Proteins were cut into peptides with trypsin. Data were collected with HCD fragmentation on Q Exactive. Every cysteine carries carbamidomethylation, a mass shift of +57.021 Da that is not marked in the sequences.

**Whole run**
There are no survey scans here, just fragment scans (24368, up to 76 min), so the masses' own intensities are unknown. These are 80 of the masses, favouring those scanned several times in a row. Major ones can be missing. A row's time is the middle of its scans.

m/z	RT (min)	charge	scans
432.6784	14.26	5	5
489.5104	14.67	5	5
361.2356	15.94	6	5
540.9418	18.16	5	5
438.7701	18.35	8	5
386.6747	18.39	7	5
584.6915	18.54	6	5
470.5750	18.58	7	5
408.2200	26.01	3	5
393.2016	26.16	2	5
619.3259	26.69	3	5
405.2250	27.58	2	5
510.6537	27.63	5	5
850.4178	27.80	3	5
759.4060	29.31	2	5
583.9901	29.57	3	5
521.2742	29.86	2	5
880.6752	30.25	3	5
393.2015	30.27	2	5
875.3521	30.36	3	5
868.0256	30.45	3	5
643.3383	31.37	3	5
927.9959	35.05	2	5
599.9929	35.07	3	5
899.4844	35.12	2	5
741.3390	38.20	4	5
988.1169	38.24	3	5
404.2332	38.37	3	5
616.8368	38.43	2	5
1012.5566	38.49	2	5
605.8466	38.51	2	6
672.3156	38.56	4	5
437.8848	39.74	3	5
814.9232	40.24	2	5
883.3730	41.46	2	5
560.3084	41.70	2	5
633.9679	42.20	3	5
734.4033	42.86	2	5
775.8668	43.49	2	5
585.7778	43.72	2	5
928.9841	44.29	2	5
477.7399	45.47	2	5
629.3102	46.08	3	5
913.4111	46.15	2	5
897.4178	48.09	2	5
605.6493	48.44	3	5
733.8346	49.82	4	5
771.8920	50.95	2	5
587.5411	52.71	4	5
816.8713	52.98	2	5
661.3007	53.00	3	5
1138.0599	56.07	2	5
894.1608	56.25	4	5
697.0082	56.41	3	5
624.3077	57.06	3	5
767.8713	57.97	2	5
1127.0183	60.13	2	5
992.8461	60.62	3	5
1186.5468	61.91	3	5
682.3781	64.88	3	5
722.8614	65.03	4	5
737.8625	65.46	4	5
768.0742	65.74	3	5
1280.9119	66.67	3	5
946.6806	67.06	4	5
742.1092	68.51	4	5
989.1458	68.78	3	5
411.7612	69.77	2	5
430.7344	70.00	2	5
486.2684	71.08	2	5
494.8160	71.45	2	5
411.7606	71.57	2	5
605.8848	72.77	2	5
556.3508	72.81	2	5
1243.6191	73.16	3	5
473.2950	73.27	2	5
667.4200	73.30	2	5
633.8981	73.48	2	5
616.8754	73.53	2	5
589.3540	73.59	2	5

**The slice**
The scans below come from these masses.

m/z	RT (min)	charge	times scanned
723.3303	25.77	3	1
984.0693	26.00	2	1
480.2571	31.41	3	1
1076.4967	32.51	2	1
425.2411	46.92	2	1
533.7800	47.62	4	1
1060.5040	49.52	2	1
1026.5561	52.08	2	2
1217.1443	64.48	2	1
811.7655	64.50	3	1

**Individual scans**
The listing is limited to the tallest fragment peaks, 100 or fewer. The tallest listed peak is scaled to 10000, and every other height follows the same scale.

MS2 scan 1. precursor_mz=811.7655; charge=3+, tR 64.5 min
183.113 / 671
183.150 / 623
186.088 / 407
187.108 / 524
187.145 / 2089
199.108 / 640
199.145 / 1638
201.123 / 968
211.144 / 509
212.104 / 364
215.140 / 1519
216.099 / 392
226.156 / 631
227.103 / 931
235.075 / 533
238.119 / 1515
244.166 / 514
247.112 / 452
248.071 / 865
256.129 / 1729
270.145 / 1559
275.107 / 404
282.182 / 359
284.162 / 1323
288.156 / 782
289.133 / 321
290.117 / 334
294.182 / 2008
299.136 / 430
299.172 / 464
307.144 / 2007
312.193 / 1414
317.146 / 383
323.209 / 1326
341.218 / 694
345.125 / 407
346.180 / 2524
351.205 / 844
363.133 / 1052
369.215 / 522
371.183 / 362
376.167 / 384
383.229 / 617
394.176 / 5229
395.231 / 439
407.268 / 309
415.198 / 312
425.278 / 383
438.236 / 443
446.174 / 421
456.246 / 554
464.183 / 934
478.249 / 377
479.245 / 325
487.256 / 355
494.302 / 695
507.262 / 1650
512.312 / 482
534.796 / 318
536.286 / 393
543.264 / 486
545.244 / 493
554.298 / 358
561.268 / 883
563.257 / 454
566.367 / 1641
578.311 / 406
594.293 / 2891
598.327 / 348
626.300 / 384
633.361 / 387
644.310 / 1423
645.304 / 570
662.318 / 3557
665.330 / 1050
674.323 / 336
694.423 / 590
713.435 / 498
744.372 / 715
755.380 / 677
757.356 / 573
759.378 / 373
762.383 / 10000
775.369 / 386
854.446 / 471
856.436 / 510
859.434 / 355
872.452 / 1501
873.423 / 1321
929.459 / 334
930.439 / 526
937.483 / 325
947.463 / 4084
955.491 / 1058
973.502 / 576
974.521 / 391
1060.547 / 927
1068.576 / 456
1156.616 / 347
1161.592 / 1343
Peak assignments: 238.119 [internal PAS-H2O], 256.129 [internal PAS], 270.145 [internal SVT-H2O], 288.156 [internal SVT], 289.133 [y5-NH3++], 290.117 [y2-NH3], 294.182 [internal PLT-H2O], 299.172 [internal IGQ], 307.144 [y2], 312.193 [internal PLT], 369.215 [internal PASI], 376.167 [y3-H2O], 394.176 [y3], 425.278 [internal PLTL], 456.246 [internal PASIS], 507.262 [y4], 512.312 [internal PLTLS], 594.293 [y5], 665.330 [y6], 744.372 [y7-H2O], 762.383 [y7], 873.423 [y8-NH3], 929.459 [y9-H2O], 930.439 [y9-NH3], 947.463 [y9], 955.491 [b9-NH3], 1060.547 [y10], 1068.576 [b10-NH3], 1161.592 [y11]
Sequence: IVMTQ[+0.9840]SPLTLSVTIGQPASISCK via the M+1 peak
Match probability: 85%

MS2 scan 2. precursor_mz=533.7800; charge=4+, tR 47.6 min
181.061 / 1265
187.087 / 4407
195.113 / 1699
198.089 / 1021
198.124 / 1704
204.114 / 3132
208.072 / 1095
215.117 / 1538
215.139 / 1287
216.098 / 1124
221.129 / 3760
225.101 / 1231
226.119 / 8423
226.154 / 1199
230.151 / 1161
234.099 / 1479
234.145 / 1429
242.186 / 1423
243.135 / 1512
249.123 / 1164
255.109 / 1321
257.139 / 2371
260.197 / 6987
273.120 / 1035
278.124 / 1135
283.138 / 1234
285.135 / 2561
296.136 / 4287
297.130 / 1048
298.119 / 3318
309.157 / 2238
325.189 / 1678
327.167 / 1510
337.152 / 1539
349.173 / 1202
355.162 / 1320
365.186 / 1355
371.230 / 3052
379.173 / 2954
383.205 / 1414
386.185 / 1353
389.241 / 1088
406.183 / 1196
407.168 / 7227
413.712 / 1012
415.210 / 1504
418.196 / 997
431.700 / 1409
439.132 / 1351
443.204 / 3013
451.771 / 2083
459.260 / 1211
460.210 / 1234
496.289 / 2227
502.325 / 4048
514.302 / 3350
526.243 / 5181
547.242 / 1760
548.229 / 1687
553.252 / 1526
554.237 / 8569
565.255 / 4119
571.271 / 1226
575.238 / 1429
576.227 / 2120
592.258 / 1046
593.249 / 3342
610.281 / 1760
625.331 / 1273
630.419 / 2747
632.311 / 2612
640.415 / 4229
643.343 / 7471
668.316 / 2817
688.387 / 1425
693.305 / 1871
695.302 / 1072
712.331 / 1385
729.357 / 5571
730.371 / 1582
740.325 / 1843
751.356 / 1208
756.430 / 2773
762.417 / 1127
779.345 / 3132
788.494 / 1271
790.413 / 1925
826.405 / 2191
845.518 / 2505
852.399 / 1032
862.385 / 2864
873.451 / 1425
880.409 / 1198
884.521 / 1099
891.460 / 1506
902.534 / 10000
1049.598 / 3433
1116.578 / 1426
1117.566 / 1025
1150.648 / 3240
Peak assignments: 198.089 [internal GGT-H2O], 216.098 [internal GGT], 242.186 [y2-H2O], 260.197 [y2], 273.120 [internal GGGT], 278.124 [internal GTH-H2O], 296.136 [internal GTH], 298.119 [b2-NH3], 309.157 [internal PQT-H2O], 327.167 [internal PQT], 371.230 [y3-H2O], 379.173 [b6++], 386.185 [internal THF], 389.241 [y3], 443.204 [internal GTHF], 451.771 [y9++], 459.260 [y13+++], 502.325 [y4], 592.258 [b5-H2O], 593.249 [b5-NH3], 610.281 [b5], 630.419 [y5], 688.387 [y13++], 740.325 [b6-NH3], 788.494 [y7], 845.518 [y8], 884.521 [y9-H2O], 902.534 [y9], 1049.598 [y10], 1150.648 [y11]
Sequence: WQGTHFPQTFGGGTKLEIK
Match probability: 99%

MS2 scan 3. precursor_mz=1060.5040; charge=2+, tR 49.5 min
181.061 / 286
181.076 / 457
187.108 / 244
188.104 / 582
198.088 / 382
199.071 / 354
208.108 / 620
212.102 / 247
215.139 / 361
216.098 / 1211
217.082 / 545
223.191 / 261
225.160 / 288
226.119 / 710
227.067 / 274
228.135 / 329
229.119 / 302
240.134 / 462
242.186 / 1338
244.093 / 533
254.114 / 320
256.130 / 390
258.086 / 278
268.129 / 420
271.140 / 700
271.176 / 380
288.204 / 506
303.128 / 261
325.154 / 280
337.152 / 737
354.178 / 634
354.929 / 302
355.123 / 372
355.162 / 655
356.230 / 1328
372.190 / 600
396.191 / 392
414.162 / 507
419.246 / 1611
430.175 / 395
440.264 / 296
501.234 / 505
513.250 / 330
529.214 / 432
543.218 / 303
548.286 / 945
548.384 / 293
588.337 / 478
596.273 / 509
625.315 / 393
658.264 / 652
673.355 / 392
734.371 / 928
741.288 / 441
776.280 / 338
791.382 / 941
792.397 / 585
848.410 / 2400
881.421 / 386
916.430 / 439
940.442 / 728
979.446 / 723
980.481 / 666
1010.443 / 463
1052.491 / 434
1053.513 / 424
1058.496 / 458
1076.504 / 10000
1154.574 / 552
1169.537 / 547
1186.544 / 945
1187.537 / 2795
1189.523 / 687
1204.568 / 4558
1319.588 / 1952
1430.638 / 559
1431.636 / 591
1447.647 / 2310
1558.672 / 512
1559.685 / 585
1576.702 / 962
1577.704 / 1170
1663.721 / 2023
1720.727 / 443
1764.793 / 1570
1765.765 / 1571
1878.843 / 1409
Peak assignments: 188.104 [internal NT-CO], 198.088 [internal NT-H2O], 199.071 [internal SE-H2O], 216.098 [internal NT], 217.082 [internal SE], 225.160 [b2-NH3], 226.119 [internal QP], 242.186 [b2], 244.093 [internal QD], 271.176 [y2-NH3], 288.204 [y2], 356.230 [b3], 419.246 [y3], 430.175 [internal GGWE], 548.286 [y4], 658.264 [internal PMGGWE], 673.355 [b6], 734.371 [y5], 791.382 [y6], 848.410 [y7], 916.430 [b8], 979.446 [y8], 1058.496 [y9-H2O], 1076.504 [y9], 1186.544 [y10-H2O], 1187.537 [y10-NH3], 1204.568 [y10], 1319.588 [y11], 1430.638 [y12-NH3], 1431.636 [y12-NH3 iso1], 1447.647 [y12], 1558.672 [y13-H2O], 1559.685 [y13-NH3], 1576.702 [y13], 1577.704 [y13 iso1], 1663.721 [y14], 1764.793 [y15], 1878.843 [y16]
Sequence: LKNTSEQDQPMGGWEMIR
Match probability: 99%

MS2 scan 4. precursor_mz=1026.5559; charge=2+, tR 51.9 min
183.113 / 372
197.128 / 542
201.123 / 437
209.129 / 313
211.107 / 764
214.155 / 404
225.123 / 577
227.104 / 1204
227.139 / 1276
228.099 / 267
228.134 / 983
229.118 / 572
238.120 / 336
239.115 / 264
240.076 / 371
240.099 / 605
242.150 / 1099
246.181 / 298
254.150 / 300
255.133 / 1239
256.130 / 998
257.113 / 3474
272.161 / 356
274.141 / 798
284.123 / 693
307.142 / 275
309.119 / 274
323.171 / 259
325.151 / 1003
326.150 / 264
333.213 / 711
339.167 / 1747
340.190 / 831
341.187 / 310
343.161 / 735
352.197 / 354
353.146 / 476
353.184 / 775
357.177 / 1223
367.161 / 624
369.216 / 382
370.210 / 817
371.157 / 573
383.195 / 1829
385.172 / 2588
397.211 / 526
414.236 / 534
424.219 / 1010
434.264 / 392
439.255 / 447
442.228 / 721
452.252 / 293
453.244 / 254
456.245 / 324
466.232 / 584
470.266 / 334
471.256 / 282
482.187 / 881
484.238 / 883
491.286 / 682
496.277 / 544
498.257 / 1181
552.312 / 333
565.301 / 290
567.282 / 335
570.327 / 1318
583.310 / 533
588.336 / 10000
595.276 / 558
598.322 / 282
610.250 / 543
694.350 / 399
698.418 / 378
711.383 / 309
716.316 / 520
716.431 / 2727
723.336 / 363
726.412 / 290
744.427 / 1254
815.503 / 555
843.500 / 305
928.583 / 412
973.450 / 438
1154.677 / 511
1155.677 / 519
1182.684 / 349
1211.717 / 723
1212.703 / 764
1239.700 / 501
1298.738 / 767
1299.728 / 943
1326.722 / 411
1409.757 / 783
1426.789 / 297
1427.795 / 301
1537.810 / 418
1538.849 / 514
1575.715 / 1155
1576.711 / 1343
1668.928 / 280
Peak assignments: 201.123 [a2], 211.107 [b2-H2O], 229.118 [b2], 238.120 [internal PGT-H2O], 246.181 [y2], 256.130 [internal PGT], 284.123 [internal GPQ[+0.9840]], 333.213 [y3], 339.167 [b3-H2O], 343.161 [internal PGTS], 357.177 [b3], 370.210 [internal QLQ], 371.157 [internal SGPQ[+0.9840]], 397.211 [internal GPQ[+0.9840]L], 434.264 [y4], 439.255 [internal PQ[+0.9840]LV], 442.228 [internal PGTSV], 452.252 [b4-H2O], 470.266 [b4], 491.286 [y5], 570.327 [y6-H2O], 588.336 [y6], 598.322 [b5], 726.412 [y7-H2O], 744.427 [y7], 843.500 [y8], 1182.684 [y11], 1239.700 [y12], 1326.722 [y13]
Sequence: Q[+0.9840]VQLQQSGPQ[+0.9840]LVRPGTSVK
Match probability: 85%
Alternative assignments: Q[+0.9840]VQLQQSGPQLVR[+0.9840]PGTSVK (confidence 10%)

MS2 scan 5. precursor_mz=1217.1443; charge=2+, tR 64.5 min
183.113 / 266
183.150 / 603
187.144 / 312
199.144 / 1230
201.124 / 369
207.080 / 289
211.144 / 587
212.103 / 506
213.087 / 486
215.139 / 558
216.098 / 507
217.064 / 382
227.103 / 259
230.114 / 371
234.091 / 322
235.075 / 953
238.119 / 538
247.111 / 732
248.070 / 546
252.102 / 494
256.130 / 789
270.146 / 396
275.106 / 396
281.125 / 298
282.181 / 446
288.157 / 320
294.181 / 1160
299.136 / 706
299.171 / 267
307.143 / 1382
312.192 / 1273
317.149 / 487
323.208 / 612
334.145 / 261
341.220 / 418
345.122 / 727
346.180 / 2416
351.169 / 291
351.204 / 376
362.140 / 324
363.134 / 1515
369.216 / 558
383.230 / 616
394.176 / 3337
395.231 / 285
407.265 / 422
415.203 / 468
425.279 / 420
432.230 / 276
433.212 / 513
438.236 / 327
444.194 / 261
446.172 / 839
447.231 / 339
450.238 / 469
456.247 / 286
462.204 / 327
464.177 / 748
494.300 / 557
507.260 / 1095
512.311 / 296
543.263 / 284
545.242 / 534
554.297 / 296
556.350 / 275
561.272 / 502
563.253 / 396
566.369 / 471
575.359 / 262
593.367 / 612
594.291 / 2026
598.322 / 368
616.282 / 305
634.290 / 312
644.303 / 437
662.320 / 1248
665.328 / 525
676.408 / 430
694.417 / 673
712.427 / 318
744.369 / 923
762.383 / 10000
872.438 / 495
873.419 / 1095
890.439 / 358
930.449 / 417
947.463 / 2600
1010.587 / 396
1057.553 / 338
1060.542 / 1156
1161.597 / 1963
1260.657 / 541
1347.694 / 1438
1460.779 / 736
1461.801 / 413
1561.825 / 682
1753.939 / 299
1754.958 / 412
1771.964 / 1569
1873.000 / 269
Peak assignments: 183.113 [internal LS-H2O], 183.150 [internal PL-CO], 187.144 [internal LT-CO], 201.124 [internal LS], 211.144 [internal PL], 215.139 [internal LT], 238.119 [internal PAS-H2O], 248.070 [internal SC], 256.130 [internal PAS], 270.146 [internal SVT-H2O], 288.157 [internal SVT], 294.181 [internal PLT-H2O], 299.171 [internal IGQ], 307.143 [y2], 312.192 [internal PLT], 362.140 [internal MTQ[+0.9840]], 369.216 [internal PASI], 394.176 [y3], 456.247 [internal PASIS], 507.260 [y4], 512.311 [internal PLTLS], 594.291 [y5], 665.328 [y6], 744.369 [y7-H2O], 762.383 [y7], 873.419 [y8-NH3], 890.439 [y8], 947.463 [y9], 1060.542 [y10], 1161.597 [y11], 1260.657 [y12], 1347.694 [y13], 1460.779 [y14], 1561.825 [y15], 1753.939 [y17-H2O], 1771.964 [y17]
Sequence: IVMTQ[+0.9840]SPLTLSVTIGQPASISCK via the M+1 peak
Match probability: 85%
Alternative assignments: IVMTQSPLTLSVTIGQPASISCK via the M+2 peak (confidence 5%)

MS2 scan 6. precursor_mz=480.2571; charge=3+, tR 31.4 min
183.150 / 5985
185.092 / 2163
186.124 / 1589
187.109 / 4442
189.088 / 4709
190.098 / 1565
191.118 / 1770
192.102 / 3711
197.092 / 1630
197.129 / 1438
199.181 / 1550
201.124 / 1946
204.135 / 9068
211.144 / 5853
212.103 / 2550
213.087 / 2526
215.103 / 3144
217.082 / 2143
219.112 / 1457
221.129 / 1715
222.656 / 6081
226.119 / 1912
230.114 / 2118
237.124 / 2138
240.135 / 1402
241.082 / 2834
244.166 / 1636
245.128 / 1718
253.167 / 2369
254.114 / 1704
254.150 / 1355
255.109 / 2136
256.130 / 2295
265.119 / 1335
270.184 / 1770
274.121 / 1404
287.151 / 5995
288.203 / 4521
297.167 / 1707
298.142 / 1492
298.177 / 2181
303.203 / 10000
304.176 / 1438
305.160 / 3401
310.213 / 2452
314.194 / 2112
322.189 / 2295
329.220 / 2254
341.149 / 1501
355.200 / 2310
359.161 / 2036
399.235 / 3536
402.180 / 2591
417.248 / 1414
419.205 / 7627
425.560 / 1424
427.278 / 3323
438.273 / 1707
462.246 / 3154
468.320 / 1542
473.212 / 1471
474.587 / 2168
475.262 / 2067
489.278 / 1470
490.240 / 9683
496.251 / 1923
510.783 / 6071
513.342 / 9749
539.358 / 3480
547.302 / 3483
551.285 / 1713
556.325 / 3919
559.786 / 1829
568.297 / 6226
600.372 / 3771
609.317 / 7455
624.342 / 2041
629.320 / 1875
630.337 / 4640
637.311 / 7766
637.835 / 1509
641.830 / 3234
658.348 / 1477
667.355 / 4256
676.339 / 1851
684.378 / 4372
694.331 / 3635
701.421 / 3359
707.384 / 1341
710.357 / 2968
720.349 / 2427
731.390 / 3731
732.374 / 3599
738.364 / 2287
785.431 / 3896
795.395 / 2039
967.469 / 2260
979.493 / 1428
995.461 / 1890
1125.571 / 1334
Peak assignments: 222.656 [y3++], 287.151 [b2-NH3], 304.176 [b2], 314.194 [y2-NH3], 399.235 [internal ELR], 402.180 [b3-NH3], 419.205 [b3], 427.278 [y3-NH3], 462.246 [a4], 473.212 [b4-NH3], 474.587 [p-NH3+++], 475.262 [y7++], 490.240 [b4], 510.783 [y8++], 556.325 [y4-NH3], 559.786 [y9-NH3++], 568.297 [y9++], 609.317 [a5], 637.311 [b5], 637.835 [y10-NH3++], 684.378 [y5-NH3], 720.349 [b6-H2O], 738.364 [b6], 785.431 [y6-NH3], 967.469 [a8], 995.461 [b8]
Sequence: FRDAFTQELRR
Match probability: 99%

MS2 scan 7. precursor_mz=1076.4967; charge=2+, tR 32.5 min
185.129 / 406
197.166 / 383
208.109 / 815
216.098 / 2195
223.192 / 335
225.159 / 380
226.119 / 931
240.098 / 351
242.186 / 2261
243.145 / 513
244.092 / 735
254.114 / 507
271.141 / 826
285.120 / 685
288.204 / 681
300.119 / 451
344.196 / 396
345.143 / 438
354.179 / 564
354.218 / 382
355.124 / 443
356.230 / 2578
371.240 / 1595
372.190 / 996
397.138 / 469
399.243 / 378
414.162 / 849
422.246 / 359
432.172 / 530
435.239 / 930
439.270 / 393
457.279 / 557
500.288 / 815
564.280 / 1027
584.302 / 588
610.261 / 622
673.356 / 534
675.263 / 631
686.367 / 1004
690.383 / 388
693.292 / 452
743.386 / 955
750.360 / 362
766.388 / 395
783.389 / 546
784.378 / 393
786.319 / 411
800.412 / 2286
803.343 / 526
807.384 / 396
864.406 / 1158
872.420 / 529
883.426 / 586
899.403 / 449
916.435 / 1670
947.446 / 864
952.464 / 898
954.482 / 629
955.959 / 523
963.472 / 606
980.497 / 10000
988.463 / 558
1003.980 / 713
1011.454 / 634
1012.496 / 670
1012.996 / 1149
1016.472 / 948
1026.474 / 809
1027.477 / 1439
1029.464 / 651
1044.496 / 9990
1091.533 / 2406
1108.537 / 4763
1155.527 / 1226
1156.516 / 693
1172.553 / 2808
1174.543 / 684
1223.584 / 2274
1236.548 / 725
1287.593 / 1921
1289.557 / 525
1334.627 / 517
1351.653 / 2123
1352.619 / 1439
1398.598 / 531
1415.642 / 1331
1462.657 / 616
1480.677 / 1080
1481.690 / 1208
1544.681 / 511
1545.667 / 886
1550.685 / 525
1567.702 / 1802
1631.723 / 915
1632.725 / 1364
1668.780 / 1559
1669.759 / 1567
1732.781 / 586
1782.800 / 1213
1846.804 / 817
Relative to scan 3, this peptide measures about 31.99 Da heavier. Recurring here: scan 3's b2, b3, b6, b8 and y2. Moved by the same mass: scan 3's y8 to 1011.454, y10 to 1236.548.
Peak assignments: 225.159 [b2-NH3], 242.186 [b2], 288.204 [y2], 344.196 [internal KNT], 345.143 [internal SEQ], 356.230 [b3], 371.240 [y3-CH4SO], 432.172 [internal NTSE], 435.239 [y3], 439.270 [b4-H2O], 457.279 [b4], 564.280 [y4], 610.261 [y10-NH3++], 673.356 [b6], 686.367 [y5-CH4SO], 743.386 [y6-CH4SO], 750.360 [y5], 783.389 [b7-H2O], 784.378 [b7-NH3], 800.412 [y7-CH4SO], 807.384 [y6], 864.406 [y7], 899.403 [b8-NH3], 916.435 [b8], 947.446 [y8-CH4SO], 1011.454 [y8], 1026.474 [b9-H2O], 1027.477 [b9-NH3], 1044.496 [b9], 1172.553 [y10-CH4SO], 1236.548 [y10], 1415.642 [y12-CH4SO], 1544.681 [y13-CH4SO], 1631.723 [y14-CH4SO], 1632.725 [y14-CH4SO iso1], 1846.804 [b16-H2O]
Sequence: LKNTSEQDQPM[+15.9949]GGWEM[+15.9949]IR
Match probability: 99%

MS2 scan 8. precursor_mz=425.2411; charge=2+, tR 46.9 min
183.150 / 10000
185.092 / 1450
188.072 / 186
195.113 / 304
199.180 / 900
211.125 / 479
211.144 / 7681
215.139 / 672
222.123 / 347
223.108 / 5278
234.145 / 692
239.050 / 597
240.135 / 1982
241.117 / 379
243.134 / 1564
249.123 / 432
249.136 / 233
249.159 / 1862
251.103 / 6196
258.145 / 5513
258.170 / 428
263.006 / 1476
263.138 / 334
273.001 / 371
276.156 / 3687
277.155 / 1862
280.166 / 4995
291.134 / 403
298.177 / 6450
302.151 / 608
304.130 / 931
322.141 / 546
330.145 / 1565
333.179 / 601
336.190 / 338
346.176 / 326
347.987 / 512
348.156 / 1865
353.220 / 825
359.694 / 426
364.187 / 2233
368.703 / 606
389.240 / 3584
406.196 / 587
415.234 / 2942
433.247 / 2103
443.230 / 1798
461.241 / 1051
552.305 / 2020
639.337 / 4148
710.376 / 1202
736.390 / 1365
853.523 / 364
Peak assignments: nothing assigned
Sequence: unassigned

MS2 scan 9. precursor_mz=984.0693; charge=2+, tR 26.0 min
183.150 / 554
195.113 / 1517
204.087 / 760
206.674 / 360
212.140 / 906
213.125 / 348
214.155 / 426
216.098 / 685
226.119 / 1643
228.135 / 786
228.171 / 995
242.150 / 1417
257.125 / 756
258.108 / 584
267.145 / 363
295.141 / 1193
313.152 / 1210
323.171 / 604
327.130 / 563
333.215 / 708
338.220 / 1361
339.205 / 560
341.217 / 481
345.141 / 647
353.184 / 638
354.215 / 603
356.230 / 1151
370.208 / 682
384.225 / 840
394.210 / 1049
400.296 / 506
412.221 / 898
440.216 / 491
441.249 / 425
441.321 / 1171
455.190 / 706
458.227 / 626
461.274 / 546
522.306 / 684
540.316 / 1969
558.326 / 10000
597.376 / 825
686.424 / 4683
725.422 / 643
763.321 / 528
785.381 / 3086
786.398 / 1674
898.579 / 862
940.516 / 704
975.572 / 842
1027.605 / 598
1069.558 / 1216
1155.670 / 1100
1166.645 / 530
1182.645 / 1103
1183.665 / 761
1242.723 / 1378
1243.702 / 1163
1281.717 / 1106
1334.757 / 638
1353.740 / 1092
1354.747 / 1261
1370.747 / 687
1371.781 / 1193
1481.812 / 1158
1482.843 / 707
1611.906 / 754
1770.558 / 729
Peak assignments: 214.155 [internal QL-CO], 216.098 [internal QS], 226.119 [internal PGA], 228.135 [internal VQ], 228.171 [b2], 242.150 [internal QL], 257.125 [internal QQ], 258.108 [internal GAE], 313.152 [internal PGAS], 333.215 [y3], 338.220 [b3-H2O], 339.205 [b3-NH3], 341.217 [internal VQL], 345.141 [internal SGAE], 354.215 [internal KPGA], 356.230 [b3], 370.208 [internal QLQ], 412.221 [internal PGASV], 461.274 [y5], 540.316 [y6-H2O], 558.326 [y6], 597.376 [b5], 686.424 [y7], 725.422 [b6], 898.579 [y9], 940.516 [b9], 975.572 [p-NH3++], 1027.605 [y10], 1069.558 [b10], 1155.670 [y12], 1182.645 [b11], 1242.723 [y13], 1281.717 [b12], 1353.740 [y14-NH3], 1354.747 [y14-NH3 iso1], 1370.747 [y14], 1481.812 [y15-NH3], 1611.906 [y16]
Sequence: KVQLQQSGAELVKPGASVK
Match probability: 99%

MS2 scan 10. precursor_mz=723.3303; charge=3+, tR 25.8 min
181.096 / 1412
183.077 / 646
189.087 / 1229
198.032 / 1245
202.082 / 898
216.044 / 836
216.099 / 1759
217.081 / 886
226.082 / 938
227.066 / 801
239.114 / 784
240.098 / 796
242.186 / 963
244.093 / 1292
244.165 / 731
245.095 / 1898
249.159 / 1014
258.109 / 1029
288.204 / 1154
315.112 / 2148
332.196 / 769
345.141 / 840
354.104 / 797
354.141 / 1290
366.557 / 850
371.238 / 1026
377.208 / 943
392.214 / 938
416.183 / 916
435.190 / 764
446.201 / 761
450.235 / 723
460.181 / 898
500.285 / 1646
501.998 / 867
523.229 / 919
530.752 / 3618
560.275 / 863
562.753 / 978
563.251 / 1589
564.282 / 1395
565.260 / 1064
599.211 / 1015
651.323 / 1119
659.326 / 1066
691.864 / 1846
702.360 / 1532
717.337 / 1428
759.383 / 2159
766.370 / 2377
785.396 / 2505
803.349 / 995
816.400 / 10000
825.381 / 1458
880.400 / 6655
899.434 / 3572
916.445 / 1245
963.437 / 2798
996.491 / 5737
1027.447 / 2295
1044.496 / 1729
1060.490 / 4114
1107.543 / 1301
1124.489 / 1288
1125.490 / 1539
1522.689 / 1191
Peak assignments: 242.186 [b2], 288.204 [y2], 345.141 [internal SEQ], 530.752 [y9-CH4SO++], 562.753 [y9++], 563.251 [y4-NH3], 717.337 [p-H2O+++], 766.370 [y5], 880.400 [y7], 916.445 [b8], 963.437 [y8-CH4SO], 1027.447 [y8], 1044.496 [b9], 1060.490 [y9-CH4SO], 1124.489 [y9], 1125.490 [y9 iso1]
Sequence: LKNTSEQDQPM[+15.9949]GGWEM[+31.9898]IR
Match probability: 25%
Alternative assignments: LKNTSEQDQPM[+15.9949]GGW[+31.9898]EMIR (confidence 15%)

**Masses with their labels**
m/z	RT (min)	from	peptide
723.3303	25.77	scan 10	LKNTSEQDQPM[+15.9949]GGWEM[+31.9898]IR (only a guess)
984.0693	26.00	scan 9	KVQLQQSGAELVKPGASVK
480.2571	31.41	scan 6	FRDAFTQELRR
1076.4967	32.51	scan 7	LKNTSEQDQPM[+15.9949]GGWEM[+15.9949]IR
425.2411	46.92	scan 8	not assigned
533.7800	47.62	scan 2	WQGTHFPQTFGGGTKLEIK
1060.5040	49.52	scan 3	LKNTSEQDQPMGGWEMIR
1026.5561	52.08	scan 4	Q[+0.9840]VQLQQSGPQ[+0.9840]LVRPGTSVK (site uncertain)
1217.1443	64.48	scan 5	IVMTQ[+0.9840]SPLTLSVTIGQPASISCK via the M+1 peak
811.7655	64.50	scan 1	IVMTQ[+0.9840]SPLTLSVTIGQPASISCK via the M+1 peak